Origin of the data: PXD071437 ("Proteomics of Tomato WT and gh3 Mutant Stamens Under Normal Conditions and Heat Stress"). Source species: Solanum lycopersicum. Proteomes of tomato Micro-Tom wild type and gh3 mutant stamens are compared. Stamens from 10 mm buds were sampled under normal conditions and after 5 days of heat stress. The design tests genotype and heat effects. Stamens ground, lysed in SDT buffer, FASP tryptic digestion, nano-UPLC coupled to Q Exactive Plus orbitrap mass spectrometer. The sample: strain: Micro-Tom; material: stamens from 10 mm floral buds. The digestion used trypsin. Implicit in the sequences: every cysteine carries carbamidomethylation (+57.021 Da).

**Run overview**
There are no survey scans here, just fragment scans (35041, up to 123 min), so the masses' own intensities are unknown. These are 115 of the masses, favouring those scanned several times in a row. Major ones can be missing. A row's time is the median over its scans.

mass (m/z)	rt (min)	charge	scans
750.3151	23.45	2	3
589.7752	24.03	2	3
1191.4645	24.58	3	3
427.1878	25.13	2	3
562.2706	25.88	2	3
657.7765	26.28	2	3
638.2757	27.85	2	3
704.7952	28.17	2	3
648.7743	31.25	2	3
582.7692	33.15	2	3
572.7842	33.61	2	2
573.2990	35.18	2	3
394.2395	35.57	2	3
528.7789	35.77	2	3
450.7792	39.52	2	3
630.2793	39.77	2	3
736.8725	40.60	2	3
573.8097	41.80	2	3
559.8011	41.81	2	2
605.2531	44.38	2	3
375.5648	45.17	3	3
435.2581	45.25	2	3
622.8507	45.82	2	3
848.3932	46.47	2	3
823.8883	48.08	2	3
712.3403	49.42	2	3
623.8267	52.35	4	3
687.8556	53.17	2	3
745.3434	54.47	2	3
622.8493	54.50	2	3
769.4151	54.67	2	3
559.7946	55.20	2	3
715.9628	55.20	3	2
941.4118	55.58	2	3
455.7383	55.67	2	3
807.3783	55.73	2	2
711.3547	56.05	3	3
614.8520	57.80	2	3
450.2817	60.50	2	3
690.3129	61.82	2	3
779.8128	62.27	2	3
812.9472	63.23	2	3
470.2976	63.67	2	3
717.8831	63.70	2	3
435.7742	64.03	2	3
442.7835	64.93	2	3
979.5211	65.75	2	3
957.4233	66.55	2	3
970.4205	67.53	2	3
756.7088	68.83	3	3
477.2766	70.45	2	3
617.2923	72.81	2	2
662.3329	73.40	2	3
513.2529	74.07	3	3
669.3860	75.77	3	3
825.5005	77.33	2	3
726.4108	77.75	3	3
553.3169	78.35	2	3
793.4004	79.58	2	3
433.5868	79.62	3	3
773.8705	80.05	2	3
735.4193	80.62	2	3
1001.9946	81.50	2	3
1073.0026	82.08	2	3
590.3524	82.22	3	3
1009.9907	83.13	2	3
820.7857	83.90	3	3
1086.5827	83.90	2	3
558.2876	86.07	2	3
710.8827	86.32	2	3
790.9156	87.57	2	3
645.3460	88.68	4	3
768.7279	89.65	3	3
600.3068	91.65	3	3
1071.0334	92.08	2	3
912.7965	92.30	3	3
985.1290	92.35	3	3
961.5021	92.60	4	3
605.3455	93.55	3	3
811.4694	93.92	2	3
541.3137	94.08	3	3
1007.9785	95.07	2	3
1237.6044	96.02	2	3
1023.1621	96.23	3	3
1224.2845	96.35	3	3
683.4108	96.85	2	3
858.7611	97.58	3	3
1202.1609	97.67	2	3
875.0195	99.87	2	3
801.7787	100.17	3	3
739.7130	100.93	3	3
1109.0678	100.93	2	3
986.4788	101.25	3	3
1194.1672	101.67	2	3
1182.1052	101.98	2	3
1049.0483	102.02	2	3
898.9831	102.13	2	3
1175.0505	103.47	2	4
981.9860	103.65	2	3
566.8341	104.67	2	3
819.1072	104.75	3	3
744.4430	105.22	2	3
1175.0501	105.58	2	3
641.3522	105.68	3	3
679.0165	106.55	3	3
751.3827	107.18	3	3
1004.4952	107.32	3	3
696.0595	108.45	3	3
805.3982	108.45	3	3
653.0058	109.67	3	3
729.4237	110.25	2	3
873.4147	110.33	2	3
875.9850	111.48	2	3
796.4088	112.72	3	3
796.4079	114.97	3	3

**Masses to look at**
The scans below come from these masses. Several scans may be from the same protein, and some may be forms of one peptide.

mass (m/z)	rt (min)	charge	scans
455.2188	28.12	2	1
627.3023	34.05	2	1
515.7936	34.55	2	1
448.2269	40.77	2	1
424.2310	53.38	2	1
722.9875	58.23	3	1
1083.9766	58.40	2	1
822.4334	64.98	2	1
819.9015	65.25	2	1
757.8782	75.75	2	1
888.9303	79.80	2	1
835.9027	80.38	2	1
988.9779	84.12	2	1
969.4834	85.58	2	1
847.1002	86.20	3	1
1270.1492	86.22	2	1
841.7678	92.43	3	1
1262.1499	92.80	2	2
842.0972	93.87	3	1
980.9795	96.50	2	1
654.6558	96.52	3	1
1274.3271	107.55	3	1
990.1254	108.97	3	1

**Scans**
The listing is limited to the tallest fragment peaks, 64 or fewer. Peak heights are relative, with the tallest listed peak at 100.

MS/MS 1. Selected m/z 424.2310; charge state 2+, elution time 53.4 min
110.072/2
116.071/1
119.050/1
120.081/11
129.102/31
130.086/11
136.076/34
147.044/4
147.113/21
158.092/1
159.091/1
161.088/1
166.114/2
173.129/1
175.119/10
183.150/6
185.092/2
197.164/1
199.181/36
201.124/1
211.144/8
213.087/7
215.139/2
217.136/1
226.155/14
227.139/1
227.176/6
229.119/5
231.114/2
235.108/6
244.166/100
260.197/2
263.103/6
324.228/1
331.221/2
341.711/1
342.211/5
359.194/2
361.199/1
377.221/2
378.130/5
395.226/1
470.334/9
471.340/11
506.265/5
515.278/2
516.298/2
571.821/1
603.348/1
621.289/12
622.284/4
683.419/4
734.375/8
Peak annotations: 175.119 y1 +R, 377.221 y3 +TT, 506.265 y4 +E, 621.289 y5 +D, 734.375 y6 +I, 227.176 b2 +LI, 342.211 b3 +D, 158.092 y1-NH3, 199.181 a2
Peptide matches: {"LIDETTR": "85%"}

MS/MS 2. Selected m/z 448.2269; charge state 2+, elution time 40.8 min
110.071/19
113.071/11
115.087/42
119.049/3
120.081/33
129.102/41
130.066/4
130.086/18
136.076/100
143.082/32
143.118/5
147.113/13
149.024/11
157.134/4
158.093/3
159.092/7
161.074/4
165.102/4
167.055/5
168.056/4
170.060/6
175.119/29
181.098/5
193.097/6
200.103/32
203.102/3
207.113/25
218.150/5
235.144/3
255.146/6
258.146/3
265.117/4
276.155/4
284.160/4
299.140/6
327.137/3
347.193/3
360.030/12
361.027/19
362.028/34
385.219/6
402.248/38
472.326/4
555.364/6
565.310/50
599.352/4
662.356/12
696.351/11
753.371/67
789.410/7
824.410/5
Peak annotations: 175.119 y1 +R, 402.248 y4 +GGL, 565.310 y5 +Y, 696.351 y6 +M, 753.371 y7 +G, 824.410 y8 +A, 143.082 b2 +AA, 200.103 b3 +G, 158.093 y1-NH3, 385.219 y4-NH3, 115.087 a2, 136.076 immonium Y
Peptide matches: {"AAGMYGGLR": "99%"}

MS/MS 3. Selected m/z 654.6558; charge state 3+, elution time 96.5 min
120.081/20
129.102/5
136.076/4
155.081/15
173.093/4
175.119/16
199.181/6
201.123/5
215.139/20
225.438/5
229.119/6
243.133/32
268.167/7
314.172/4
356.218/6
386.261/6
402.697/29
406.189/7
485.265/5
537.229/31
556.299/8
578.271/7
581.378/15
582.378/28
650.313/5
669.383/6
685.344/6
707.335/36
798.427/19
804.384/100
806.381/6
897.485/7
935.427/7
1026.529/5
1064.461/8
Peak annotations: 175.119 y1 +R, 406.189 y3 +AC, 537.229 y4 +M, 650.313 y5 +L, 707.335 y6 +G, 804.384 y7 +P, 402.697 y7++, 935.427 y8 +M, 1064.461 y9 +E, 243.133 b2 +LE, 356.218 b3 +I, 485.265 b4 +E, 669.383 b6 +LA, 798.427 b7 +E, 897.485 b8 +V, 1026.529 b9 +E, 215.139 a2, 155.081 internal PG, 201.123 internal EV-CO, 229.119 internal EV, 268.167 internal PGL, 314.172 internal ELA
Peptide matches: {"LEIELAEVEMPGLMACR selected as M+1": "99%"}

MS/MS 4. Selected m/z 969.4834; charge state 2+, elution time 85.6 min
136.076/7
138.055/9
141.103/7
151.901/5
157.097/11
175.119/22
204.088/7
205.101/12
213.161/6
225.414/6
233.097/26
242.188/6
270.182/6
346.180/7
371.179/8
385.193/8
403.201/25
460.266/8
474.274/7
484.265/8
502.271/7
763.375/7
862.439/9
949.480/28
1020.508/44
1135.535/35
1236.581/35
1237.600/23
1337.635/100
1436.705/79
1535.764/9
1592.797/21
Peak annotations: 175.119 y1 +R, 460.266 y3 +VW, 763.375 y6 +TSD, 862.439 y7 +V, 949.480 y8 +S, 1020.508 y9 +A, 1135.535 y10 +D, 1236.581 y11 +T, 1337.635 y12 +T, 1436.705 y13 +V, 1535.764 y14 +V, 1592.797 y15 +G, 233.097 b2 +TM, 346.180 b3 +L, 403.201 b4 +G, 502.271 b5 +V, 385.193 b4-H2O, 484.265 b5-H2O, 205.101 a2, 474.274 a5, 157.097 internal GV, 270.182 internal LGV
Peptide matches: {"TMLGVVTTDASVTSDVWR": "99%"}

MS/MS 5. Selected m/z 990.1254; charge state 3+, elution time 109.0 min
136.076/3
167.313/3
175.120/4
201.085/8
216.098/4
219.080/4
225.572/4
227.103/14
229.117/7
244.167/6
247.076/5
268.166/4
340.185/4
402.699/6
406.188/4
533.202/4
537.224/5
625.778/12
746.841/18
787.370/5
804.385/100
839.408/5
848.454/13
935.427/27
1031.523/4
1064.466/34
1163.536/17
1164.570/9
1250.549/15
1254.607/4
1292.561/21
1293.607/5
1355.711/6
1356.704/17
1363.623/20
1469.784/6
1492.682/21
Peak annotations: 175.120 y1 +R, 406.188 y3 +AC, 537.224 y4 +M, 804.385 y7 +PGL, 402.699 y7++, 935.427 y8 +M, 1064.466 y9 +E, 1163.536 y10 +V, 247.076 b2 +DM, 533.202 b5 +SQA, 1250.549 b11, 625.778 b11++, 1363.623 b12 +I, 1492.682 b13 +E, 746.841 b13++, 787.370 y7-NH3, 219.080 a2, 201.085 internal AE, 216.098 internal SQ, 229.117 internal EV, 268.166 internal PGL
Peptide matches: {"DMSQADFGRLEIELAEVEMPGLMACR": "99%"}

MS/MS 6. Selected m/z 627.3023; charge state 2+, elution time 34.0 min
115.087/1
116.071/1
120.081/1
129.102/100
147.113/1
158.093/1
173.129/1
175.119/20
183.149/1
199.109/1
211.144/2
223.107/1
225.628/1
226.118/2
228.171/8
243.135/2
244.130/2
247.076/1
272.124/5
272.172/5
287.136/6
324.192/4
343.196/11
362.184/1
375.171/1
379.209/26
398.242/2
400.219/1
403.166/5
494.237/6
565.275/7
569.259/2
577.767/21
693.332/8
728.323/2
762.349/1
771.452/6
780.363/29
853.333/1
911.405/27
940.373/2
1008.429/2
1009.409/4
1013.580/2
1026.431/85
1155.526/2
Peak annotations: 175.119 y1 +R, 379.209 y3 +FG, 494.237 y4 +D, 565.275 y5 +A, 693.332 y6 +Q, 780.363 y7 +S, 911.405 y8 +M, 1026.431 y9 +D, 577.767 y10++ +K, 228.171 b2 +VK, 343.196 b3 +D, 158.093 y1-NH3, 362.184 y3-NH3, 762.349 y7-H2O, 1008.429 y9-H2O, 1009.409 y9-NH3, 569.259 y10-NH3++, 211.144 b2-NH3, 244.130 internal KD, 247.076 internal DM, 287.136 internal SQA, 375.171 internal KDM, 120.081 immonium F
Peptide matches: {"VKDMSQADFGR": "99%"}

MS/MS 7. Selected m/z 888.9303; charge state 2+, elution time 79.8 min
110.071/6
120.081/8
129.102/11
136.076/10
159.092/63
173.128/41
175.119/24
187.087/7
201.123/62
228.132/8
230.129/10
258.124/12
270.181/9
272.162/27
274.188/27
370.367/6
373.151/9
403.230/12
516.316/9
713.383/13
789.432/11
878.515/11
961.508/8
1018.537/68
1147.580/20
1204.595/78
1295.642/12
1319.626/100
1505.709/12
Peak annotations: 175.119 y1 +R, 274.188 y2 +V, 403.230 y3 +E, 516.316 y4 +I, 789.432 y6 +CL, 961.508 y8 +AT, 1018.537 y9 +G, 1147.580 y10 +E, 1204.595 y11 +G, 1319.626 y12 +D, 1505.709 y13 +W, 201.123 b2 +SI, 272.162 b3 +A, 173.128 a2, 230.129 internal AW-CO, 258.124 internal AW, 373.151 internal AWD, 159.092 immonium W
Peptide matches: {"SIAWDGEGATCLIEVR": "99%"}

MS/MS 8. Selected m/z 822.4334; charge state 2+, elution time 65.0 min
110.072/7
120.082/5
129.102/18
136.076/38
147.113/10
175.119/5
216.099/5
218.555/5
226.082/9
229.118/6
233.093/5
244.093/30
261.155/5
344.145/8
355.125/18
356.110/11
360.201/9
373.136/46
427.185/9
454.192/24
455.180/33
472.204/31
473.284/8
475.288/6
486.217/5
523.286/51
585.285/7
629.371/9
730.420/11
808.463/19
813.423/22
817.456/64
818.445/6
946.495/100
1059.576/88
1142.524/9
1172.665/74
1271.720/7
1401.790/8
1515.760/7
Peak annotations: 175.119 y1 +R, 360.201 y3 +GQ, 473.284 y4 +I, 629.371 y6 +GV, 730.420 y7 +T, 817.456 y8 +S, 946.495 y9 +E, 1059.576 y10 +I, 1172.665 y11 +L, 1271.720 y12 +V, 244.093 b2 +QD, 373.136 b3 +E, 472.204 b4 +V, 585.285 b5 +L, 226.082 b2-H2O, 355.125 b3-H2O, 356.110 b3-NH3, 454.192 b4-H2O, 455.180 b4-NH3, 216.099 a2, 813.423 precursor-H2O++, 229.118 internal EV, 344.145 internal DEV
Peptide matches: {"QDEVLIESTGVIGQR": "99%"}

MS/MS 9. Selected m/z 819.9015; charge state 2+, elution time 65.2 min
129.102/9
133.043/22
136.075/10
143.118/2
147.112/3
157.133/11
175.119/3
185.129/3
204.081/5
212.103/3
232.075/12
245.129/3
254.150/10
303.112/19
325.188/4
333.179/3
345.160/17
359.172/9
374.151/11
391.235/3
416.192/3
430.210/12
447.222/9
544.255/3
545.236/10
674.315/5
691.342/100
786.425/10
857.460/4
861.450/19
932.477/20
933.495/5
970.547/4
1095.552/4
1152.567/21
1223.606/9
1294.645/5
Peak annotations: 147.112 y1 +K, 333.179 y3 +AD, 447.222 y4 +N, 691.342 y6 +PF, 861.450 y8 +GI, 932.477 y9 +A, 1095.552 y10 +Y, 1152.567 y11 +G, 1223.606 y12 +A, 1294.645 y13 +A, 185.129 b2 +IA, 345.160 b3 +C, 416.192 b4 +A, 544.255 b6 +AG, 129.102 y1-H2O, 674.315 y6-NH3, 786.425 y7-H2O, 157.133 a2, 204.081 internal AC-CO, 232.075 internal AC, 245.129 internal PF, 303.112 internal ACA, 359.172 internal PFN, 374.151 internal ACAA, 430.210 internal PFNA, 545.236 internal PFNAD, 133.043 immonium C(cam), 136.075 immonium Y
Peptide matches: {"IACAAGYAGIPFNADK": "99%"}

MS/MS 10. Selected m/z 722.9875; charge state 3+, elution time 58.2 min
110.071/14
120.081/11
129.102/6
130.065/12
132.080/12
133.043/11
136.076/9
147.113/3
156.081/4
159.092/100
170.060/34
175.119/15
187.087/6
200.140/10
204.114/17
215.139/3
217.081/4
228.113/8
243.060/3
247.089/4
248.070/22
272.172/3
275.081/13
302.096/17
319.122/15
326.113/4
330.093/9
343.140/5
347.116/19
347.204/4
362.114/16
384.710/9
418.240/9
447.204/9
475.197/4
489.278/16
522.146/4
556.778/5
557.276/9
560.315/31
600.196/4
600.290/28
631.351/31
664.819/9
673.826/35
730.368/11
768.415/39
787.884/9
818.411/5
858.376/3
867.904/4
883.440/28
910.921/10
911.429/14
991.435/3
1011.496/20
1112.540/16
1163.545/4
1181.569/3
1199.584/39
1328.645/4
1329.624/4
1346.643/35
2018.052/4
Peak annotations: 175.119 y1 +R, 347.204 y3 +TA, 418.240 y4 +A, 489.278 y5 +A, 560.315 y6 +A, 631.351 y7 +A, 768.415 y8 +H, 384.710 y8++, 883.440 y9 +D, 1011.496 y10 +Q, 1112.540 y11 +T, 556.778 y11++, 1199.584 y12 +S, 600.290 y12++, 1346.643 y13 +F, 673.826 y13++, 730.368 y14++ +I, 910.921 y17++ +SCN, 347.116 b2 +WC, 1181.569 y12-H2O, 1328.645 y13-H2O, 1329.624 y13-NH3, 664.819 y13-H2O++, 319.122 a2, 248.070 internal CS, 275.081 internal CN, 362.114 internal SCN, 475.197 internal SCNI, 522.146 internal CSCN, 110.071 immonium H, 120.081 immonium F, 133.043 immonium C(cam), 159.092 immonium W, 911.429 y17++ iso1
Peptide matches: {"WCSCNIFSTQDHAAAATAR": "99%"}

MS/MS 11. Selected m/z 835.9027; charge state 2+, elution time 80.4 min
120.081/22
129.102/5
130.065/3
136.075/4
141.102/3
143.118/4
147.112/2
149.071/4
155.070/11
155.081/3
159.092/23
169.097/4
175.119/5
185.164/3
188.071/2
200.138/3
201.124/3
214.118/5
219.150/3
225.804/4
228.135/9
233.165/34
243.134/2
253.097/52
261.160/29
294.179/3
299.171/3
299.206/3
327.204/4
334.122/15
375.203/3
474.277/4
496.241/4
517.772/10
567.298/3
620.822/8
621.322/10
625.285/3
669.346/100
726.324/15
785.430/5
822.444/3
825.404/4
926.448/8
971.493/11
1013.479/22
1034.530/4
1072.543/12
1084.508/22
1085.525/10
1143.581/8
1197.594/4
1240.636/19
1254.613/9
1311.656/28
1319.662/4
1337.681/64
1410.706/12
Peak annotations: 785.430 y6, 971.493 y8 +GE, 1072.543 y9 +T, 1143.581 y10 +A, 1240.636 y11 +P, 620.822 y11++, 1337.681 y12 +P, 669.346 y12++, 334.122 b2 +WM[Oxidation], 159.092 immonium W, 621.322 y11++ iso1
Peptide matches: {"WM[Oxidation]PPATGELRPDVW": "90%"}
Further peaks fit a co-eluting peptide: IFVGGLASTVTESDFK [z=2] - 147.112 y1, 261.160 b2, 294.179 y2, 496.241 y4, 625.285 y5, 825.404 y7, 926.448 y8, 1013.479 y9, 1197.594 y11, 1410.706 y14

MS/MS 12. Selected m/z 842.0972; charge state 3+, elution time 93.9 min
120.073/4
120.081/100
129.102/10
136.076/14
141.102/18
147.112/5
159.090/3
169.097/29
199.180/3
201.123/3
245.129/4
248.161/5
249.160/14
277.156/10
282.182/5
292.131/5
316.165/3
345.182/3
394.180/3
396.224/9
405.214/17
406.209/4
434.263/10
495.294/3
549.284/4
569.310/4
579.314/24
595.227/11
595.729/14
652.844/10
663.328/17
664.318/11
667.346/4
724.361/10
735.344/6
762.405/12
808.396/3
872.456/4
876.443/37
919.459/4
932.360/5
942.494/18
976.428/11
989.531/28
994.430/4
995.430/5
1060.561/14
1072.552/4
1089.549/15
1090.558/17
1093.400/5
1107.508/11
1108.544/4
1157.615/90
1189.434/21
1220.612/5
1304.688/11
Peak annotations: 147.112 y1 +K, 248.161 y2 +T, 434.263 y4 +SV, 549.284 y5 +D, 663.328 y6 +N, 762.405 y7 +V, 876.443 y8 +N, 989.531 y9 +I, 1060.561 y10 +A, 1157.615 y11 +P, 579.314 y11++, 1304.688 y12 +F, 652.844 y12++, 277.156 b2 +LY, 405.214 b3 +Q, 664.318 b5 +MQ, 735.344 b6 +A, 994.430 b9 +N[Deamidated]GS, 1107.508 b10 +L, 1220.612 b11 +L, 129.102 y1-H2O, 976.428 b9-H2O, 249.160 a2, 141.102 internal PA-CO, 169.097 internal PA, 201.123 internal SL, 245.129 internal FP, 282.182 internal PAI, 292.131 internal YQ, 316.165 internal FPA, 396.224 internal PAIN, 495.294 internal PAINV, 120.081 immonium F, 136.076 immonium Y
Peptide matches: {"LYQMQAN[Deamidated]GSLLFPAINVNDSVTK": "95%"}

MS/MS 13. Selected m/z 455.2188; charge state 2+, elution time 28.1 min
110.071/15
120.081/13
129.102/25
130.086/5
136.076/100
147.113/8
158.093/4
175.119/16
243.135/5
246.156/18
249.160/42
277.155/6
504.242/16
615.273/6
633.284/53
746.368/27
Peak annotations: 175.119 y1 +R, 246.156 y2 +A, 504.242 y4 +EE, 633.284 y5 +E, 746.368 y6 +L, 277.155 b2 +YL, 158.093 y1-NH3, 615.273 y5-H2O, 249.160 a2, 243.135 internal LE, 136.076 immonium Y
Peptide matches: {"YLEEEAR": "99%"}

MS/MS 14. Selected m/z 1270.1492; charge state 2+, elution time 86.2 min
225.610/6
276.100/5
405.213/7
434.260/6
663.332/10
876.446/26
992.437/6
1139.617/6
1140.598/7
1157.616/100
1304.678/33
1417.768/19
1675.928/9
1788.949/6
Against scan 12, this peptide measures about 15.01 Da heavier. The peaks in common include that scan's b3, y4, y6, y8, y11 and y12.
Peak annotations: 434.260 y4, 663.332 y6 +ND, 876.446 y8 +NV, 1157.616 y11 +PAI, 1304.678 y12 +F, 1417.768 y13 +L, 1788.949 y17, 405.213 b3 +LYQ, 1140.598 y11-NH3, 276.100 internal QM[Oxidation]
Peptide matches: {"LYQM[Oxidation]QANGSLLFPAINVNDSVTK": "90%"}

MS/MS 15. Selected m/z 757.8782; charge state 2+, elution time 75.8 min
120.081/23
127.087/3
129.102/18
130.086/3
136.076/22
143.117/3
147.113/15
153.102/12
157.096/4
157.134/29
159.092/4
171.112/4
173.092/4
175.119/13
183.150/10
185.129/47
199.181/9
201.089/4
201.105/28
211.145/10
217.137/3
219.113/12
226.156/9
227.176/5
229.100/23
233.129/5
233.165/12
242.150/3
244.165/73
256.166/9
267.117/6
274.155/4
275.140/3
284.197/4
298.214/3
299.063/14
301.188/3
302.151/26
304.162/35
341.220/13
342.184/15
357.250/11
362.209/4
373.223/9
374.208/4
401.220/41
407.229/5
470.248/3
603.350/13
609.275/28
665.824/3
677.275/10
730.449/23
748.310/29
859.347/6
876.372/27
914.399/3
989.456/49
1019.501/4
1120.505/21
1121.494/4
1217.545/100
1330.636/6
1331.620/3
Peak annotations: 175.119 y1 +R, 304.162 y2 +E, 677.275 y5 +EED, 748.310 y6 +A, 876.372 y7 +Q, 989.456 y8 +L, 1120.505 y9 +M, 1217.545 y10 +P, 609.275 y10++, 1330.636 y11 +L, 665.824 y11++, 185.129 b2 +AI, 298.214 b3 +L, 859.347 y7-NH3, 157.134 a2, 173.092 internal AE-CO, 183.150 internal LP-CO, 199.181 internal IL-CO, 201.089 internal AE, 201.105 internal PM-CO, 211.145 internal LP, 227.176 internal IL, 229.100 internal PM, 242.150 internal LQ, 342.184 internal LPM, 470.248 internal PMLQ
Peptide matches: {"AILPMLQAEEDER": "99%"}

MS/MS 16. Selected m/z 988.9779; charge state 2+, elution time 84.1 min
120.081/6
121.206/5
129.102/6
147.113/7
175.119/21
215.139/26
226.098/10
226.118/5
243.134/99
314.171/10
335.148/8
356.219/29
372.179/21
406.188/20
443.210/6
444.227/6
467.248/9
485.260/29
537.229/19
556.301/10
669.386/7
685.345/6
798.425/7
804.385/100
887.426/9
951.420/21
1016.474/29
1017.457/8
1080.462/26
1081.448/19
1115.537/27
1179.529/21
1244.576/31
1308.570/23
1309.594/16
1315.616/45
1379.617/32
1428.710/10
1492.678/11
Against scan 5, this peptide measures about 991.41 Da lighter. The peaks in common include scan 5's y1, y3, y4 and y7.
Peak annotations: 175.119 y1 +R, 335.148 y2 +C, 406.188 y3 +A, 537.229 y4 +M, 804.385 y7 +PGL, 951.420 y8 +M[Oxidation], 1080.462 y9 +E, 1179.529 y10 +V, 1308.570 y11 +E, 1379.617 y12 +A, 1492.678 y13 +L, 243.134 b2 +LE, 356.219 b3 +I, 485.260 b4 +E, 669.386 b6 +LA, 798.425 b7 +E, 887.426 y8-CH4SO, 1115.537 y10-CH4SO, 1244.576 y11-CH4SO, 1315.616 y12-CH4SO, 467.248 b4-H2O, 215.139 a2, 314.171 internal ELA, 372.179 internal EIE, 443.210 internal ELAE
Peptide matches: {"LEIELAEVEM[Oxidation]PGLMACR": "99%"}

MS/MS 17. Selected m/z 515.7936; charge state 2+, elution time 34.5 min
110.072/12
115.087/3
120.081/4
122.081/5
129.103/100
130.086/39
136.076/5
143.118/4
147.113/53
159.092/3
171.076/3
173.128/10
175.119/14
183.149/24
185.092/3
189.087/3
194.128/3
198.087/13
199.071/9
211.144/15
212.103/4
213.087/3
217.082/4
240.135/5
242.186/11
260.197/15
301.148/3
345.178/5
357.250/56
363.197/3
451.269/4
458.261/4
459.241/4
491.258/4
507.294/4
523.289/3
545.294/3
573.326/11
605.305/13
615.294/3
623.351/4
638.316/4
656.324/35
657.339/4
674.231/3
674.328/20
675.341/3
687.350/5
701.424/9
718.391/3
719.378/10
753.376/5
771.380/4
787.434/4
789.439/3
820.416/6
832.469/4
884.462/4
Peak annotations: 147.113 y1 +K, 260.197 y2 +L, 357.250 y3 +P, 573.326 y5 +TD, 701.424 y6 +K, 451.269 y8++ +SL, 217.082 b2 +ES, 458.261 b4 +LK, 674.328 b6 +TD, 771.380 b7 +P, 129.103 y1-H2O, 130.086 y1-NH3, 242.186 y2-H2O, 199.071 b2-H2O, 656.324 b6-H2O, 753.376 b7-H2O, 189.087 a2, 183.149 internal PL-CO, 185.092 internal DP-CO, 211.144 internal PL, 213.087 internal DP, 345.178 internal KTD
Peptide matches: {"ESLKTDPLK": "99%"}

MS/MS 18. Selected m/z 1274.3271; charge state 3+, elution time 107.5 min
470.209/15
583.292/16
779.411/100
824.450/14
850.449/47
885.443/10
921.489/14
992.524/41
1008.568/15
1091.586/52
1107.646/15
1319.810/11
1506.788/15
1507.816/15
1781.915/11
Peak annotations: 470.209 y3 +YCK, 583.292 y4 +L, 779.411 y6 +PV, 850.449 y7 +A, 921.489 y8 +A, 992.524 y9 +A, 1091.586 y10 +V, 1506.788 y14, 1781.915 y17 +GAF, 824.450 b8, 1008.568 b10 +AL, 1107.646 b11 +V
Peptide matches: {"ALGEKPDLALVTCDVDAISAGAFTTNVVAAAPVLYCK": "90%"}

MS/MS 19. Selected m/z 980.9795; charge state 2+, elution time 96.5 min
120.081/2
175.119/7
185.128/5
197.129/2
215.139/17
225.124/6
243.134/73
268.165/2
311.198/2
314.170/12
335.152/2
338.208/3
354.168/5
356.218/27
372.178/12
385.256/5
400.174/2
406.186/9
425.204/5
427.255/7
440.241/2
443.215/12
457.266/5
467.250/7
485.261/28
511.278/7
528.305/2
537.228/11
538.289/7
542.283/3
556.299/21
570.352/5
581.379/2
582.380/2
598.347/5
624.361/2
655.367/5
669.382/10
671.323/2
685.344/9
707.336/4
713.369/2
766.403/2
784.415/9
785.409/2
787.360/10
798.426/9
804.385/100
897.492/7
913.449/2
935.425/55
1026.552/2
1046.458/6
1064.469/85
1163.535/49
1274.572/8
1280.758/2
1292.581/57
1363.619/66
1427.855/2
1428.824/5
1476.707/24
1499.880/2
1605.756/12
Against scan 16, this peptide measures about 16.00 Da lighter. Recurring here: that scan's b4, b6, b7, y1, y2, y3, y4 and y7. Shifted by that mass: that scan's y8 to 935.425, y9 to 1064.469, y10 to 1163.535, y11 to 1292.581, y12 to 1363.619.
Peak annotations: 175.119 y1 +R, 335.152 y2 +C, 406.186 y3 +A, 537.228 y4 +M, 707.336 y6 +GL, 804.385 y7 +P, 935.425 y8 +M, 1064.469 y9 +E, 1163.535 y10 +V, 1292.581 y11 +E, 1363.619 y12 +A, 1476.707 y13 +L, 1605.756 y14 +E, 243.134 b2 +LE, 356.218 b3 +I, 485.261 b4 +E, 598.347 b5 +L, 669.382 b6 +A, 798.426 b7 +E, 897.492 b8 +V, 787.360 y7-NH3, 1046.458 y9-H2O, 1274.572 y11-H2O, 225.124 b2-H2O, 338.208 b3-H2O, 467.250 b4-H2O, 215.139 a2, 457.266 a4, 570.352 a5, 185.128 internal LA, 268.165 internal PGL, 314.170 internal ELA, 354.168 internal EIE-H2O, 372.178 internal EIE, 427.255 internal IELA, 443.215 internal ELAE
Peptide matches: {"LEIELAEVEMPGLMACR": "99%"}

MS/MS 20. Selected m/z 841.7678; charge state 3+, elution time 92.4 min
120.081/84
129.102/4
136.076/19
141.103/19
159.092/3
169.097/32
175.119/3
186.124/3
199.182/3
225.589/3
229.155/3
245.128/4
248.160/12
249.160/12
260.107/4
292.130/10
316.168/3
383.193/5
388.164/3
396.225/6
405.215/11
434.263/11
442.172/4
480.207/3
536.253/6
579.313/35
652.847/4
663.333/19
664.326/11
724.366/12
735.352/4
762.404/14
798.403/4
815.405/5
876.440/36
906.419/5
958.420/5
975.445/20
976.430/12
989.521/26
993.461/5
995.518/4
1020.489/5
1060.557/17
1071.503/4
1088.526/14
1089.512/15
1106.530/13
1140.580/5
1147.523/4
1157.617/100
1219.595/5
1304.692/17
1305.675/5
Compared with scan 12, the neutral mass is about 0.99 Da lighter. Recurring here: scan 12's y7, y8, y9, y10, y11, y11++, y12 and y12++. Moved by the same mass: scan 12's b9 to 993.461, b10 to 1106.530.
Peak annotations: 248.160 y2 +TK, 434.263 y4 +SV, 663.333 y6 +ND, 762.404 y7 +V, 876.440 y8 +N, 989.521 y9 +I, 1060.557 y10 +A, 1157.617 y11 +P, 579.313 y11++, 1304.692 y12 +F, 652.847 y12++, 405.215 b3 +LYQ, 536.253 b4 +M, 664.326 b5 +Q, 735.352 b6 +A, 906.419 b8 +NG, 993.461 b9 +S, 1106.530 b10 +L, 1219.595 b11 +L, 129.102 y1-H2O, 1140.580 y11-NH3, 975.445 b9-H2O, 976.430 b9-NH3, 1088.526 b10-H2O, 1089.512 b10-NH3, 249.160 a2, 141.103 internal PA-CO, 169.097 internal PA, 245.128 internal FP, 260.107 internal QM, 292.130 internal YQ, 316.168 internal FPA, 388.164 internal QMQ, 396.225 internal PAIN, 120.081 immonium F, 136.076 immonium Y
Peptide matches: {"LYQMQANGSLLFPAINVNDSVTK": "99%"}

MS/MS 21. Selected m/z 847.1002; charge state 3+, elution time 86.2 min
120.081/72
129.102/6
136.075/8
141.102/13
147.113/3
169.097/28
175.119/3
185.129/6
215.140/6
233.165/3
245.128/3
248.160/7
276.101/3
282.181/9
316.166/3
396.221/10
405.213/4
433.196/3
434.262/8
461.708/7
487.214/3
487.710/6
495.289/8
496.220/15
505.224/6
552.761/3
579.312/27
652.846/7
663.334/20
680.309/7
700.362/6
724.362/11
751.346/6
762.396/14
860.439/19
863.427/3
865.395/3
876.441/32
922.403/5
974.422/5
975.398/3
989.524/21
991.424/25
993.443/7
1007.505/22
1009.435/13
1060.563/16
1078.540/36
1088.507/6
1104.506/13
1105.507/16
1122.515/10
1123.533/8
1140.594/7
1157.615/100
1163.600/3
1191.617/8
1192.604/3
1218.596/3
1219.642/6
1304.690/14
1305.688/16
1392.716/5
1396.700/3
Same neutral mass as scan 14, at another charge and at about the same time. Shared peaks include that scan's b3, y4, y6, y8, y11 and y12.
Peak annotations: 147.113 y1 +K, 248.160 y2 +T, 434.262 y4 +SV, 663.334 y6 +ND, 762.396 y7 +V, 876.441 y8 +N, 989.524 y9 +I, 1060.563 y10 +A, 1157.615 y11 +P, 579.312 y11++, 1304.690 y12 +F, 652.846 y12++, 405.213 b3 +LYQ, 680.309 b5 +M[Oxidation]Q, 751.346 b6 +A, 865.395 b7 +N, 922.403 b8 +G, 1009.435 b9 +S, 1122.515 b10 +L, 129.102 y1-H2O, 1140.594 y11-NH3, 991.424 b9-H2O, 1104.506 b10-H2O, 1105.507 b10-NH3, 1218.596 b11-NH3, 141.102 internal PA-CO, 169.097 internal PA, 185.129 internal AI, 245.128 internal FP, 276.101 internal QM[Oxidation], 282.181 internal PAI, 316.166 internal FPA, 396.221 internal PAIN, 495.289 internal PAINV, 120.081 immonium F, 136.075 immonium Y, 1305.688 y12 iso1
Peptide matches: {"LYQM[Oxidation]QANGSLLFPAINVNDSVTK": "99%"}

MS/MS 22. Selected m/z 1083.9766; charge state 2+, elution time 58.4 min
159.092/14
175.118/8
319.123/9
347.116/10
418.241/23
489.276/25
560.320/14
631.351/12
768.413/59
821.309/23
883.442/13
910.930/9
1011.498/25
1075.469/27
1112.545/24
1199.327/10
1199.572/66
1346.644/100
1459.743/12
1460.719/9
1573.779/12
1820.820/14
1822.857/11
Same neutral mass as scan 10, in a different charge state and at about the same time. The peaks in common include scan 10's y7, y8, y9, y10, y11, y12, y13 and y17++.
Peak annotations: 175.118 y1 +R, 418.241 y4 +ATA, 489.276 y5 +A, 560.320 y6 +A, 631.351 y7 +A, 768.413 y8 +H, 883.442 y9 +D, 1011.498 y10 +Q, 1112.545 y11 +T, 1199.572 y12 +S, 1346.644 y13 +F, 1459.743 y14 +I, 1573.779 y15 +N, 1820.820 y17 +SC, 910.930 y17++, 347.116 b2 +WC, 821.309 b6, 319.123 a2, 1075.469 precursor-NH3++, 159.092 immonium W
Peptide matches: {"WCSCNIFSTQDHAAAATAR": "99%"}

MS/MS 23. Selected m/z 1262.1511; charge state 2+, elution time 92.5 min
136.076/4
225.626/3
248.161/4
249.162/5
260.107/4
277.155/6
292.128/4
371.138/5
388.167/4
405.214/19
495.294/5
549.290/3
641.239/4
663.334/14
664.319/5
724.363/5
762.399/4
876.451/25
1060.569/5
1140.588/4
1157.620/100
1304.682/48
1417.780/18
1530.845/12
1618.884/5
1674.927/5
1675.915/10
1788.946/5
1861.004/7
The same neutral mass as scan 20, at another charge and at about the same time. The peaks in common include that scan's b5, y2, y6, y7, y8, y10, y11 and y12.
Peak annotations: 248.161 y2 +TK, 549.290 y5 +DSV, 663.334 y6 +N, 762.399 y7 +V, 876.451 y8 +N, 1060.569 y10 +AI, 1157.620 y11 +P, 1304.682 y12 +F, 1417.780 y13 +L, 1530.845 y14 +L, 1674.927 y16 +GS, 1788.946 y17 +N, 277.155 b2 +LY, 405.214 b3 +Q, 664.319 b5 +MQ, 1861.004 b17, 1140.588 y11-NH3, 249.162 a2, 260.107 internal QM, 292.128 internal YQ, 388.167 internal QMQ, 495.294 internal PAINV, 136.076 immonium Y
Peptide matches: {"LYQMQANGSLLFPAINVNDSVTK": "99%"}

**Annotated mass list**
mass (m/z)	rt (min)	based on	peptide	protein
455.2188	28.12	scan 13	YLEEEAR	NADH dehydrogenase [ubiquinone] 1 alpha subcomplex subunit 13 (A0A3Q7I832)
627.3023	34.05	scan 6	VKDMSQADFGR	Adenosylhomocysteinase (A0A3Q7JD93)
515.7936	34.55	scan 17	ESLKTDPLK	a variant or close relative of Adenosylhomocysteinase (A0A3Q7JD93)
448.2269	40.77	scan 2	AAGMYGGLR	Arginine biosynthesis bifunctional protein ArgJ, chloroplastic (A0A3Q7HXI0)
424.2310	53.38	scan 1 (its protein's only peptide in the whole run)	LIDETTR	SKI-interacting protein SKIP SNW domain-containing protein (A0A3Q7IT50) (rests on one peptide)
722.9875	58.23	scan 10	WCSCNIFSTQDHAAAATAR	Adenosylhomocysteinase (A0A3Q7JD93)
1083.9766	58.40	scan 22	WCSCNIFSTQDHAAAATAR	Adenosylhomocysteinase (A0A3Q7JD93)
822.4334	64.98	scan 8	QDEVLIESTGVIGQR	Arginine biosynthesis bifunctional protein ArgJ, chloroplastic (A0A3Q7HXI0)
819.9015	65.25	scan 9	IACAAGYAGIPFNADK	Arginine biosynthesis bifunctional protein ArgJ, chloroplastic (A0A3Q7HXI0)
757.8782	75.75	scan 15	AILPMLQAEEDER	NADH dehydrogenase [ubiquinone] 1 alpha subcomplex subunit 13 (A0A3Q7I832)
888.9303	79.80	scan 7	SIAWDGEGATCLIEVR	Arginine biosynthesis bifunctional protein ArgJ, chloroplastic (A0A3Q7HXI0)
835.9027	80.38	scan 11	WM[Oxidation]PPATGELRPDVW	NADH dehydrogenase [ubiquinone] 1 alpha subcomplex subunit 13 (A0A3Q7I832)
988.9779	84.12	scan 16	LEIELAEVEM[Oxidation]PGLMACR	Adenosylhomocysteinase (A0A3Q7JD93)
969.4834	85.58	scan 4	TMLGVVTTDASVTSDVWR	Arginine biosynthesis bifunctional protein ArgJ, chloroplastic (A0A3Q7HXI0)
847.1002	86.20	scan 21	LYQM[Oxidation]QANGSLLFPAINVNDSVTK	a variant or close relative of Adenosylhomocysteinase (A0A3Q7JD93)
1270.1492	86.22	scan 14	LYQM[Oxidation]QANGSLLFPAINVNDSVTK	a variant or close relative of Adenosylhomocysteinase (A0A3Q7JD93)
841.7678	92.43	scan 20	LYQMQANGSLLFPAINVNDSVTK	a variant or close relative of Adenosylhomocysteinase (A0A3Q7JD93)
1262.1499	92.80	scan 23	LYQMQANGSLLFPAINVNDSVTK	a variant or close relative of Adenosylhomocysteinase (A0A3Q7JD93)
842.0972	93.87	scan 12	LYQMQAN[Deamidated]GSLLFPAINVNDSVTK	a variant or close relative of Adenosylhomocysteinase (A0A3Q7JD93)
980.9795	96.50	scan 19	LEIELAEVEMPGLMACR	Adenosylhomocysteinase (A0A3Q7JD93)
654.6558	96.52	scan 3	LEIELAEVEMPGLMACR selected as M+1	Adenosylhomocysteinase (A0A3Q7JD93)
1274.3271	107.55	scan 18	ALGEKPDLALVTCDVDAISAGAFTTNVVAAAPVLYCK	Arginine biosynthesis bifunctional protein ArgJ, chloroplastic (A0A3Q7HXI0)
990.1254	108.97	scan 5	DMSQADFGRLEIELAEVEMPGLMACR	Adenosylhomocysteinase (A0A3Q7JD93)

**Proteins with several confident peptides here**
- Scans 2, 4, 7, 8, 9 and 18: 6 peptides of Arginine biosynthesis bifunctional protein ArgJ, chloroplastic (LOC101265059, A0A3Q7HXI0). These scans cover residues 78-123, 169-183, 253-270, 334-349 and 386-401 of its 472 residues.
- Scans 3, 5, 6, 10, 12, 14, 16, 17, 19, 20, 21, 22 and 23: 6 peptides of Adenosylhomocysteinase (LOC101259420, A0A3Q7JD93) or of its close relatives.
- Scans 11, 13 and 15: 3 peptides of NADH dehydrogenase [ubiquinone] 1 alpha subcomplex subunit 13 (A0A3Q7I832). These scans cover residues 84-96, 110-116 and 136-149 of its 149 residues.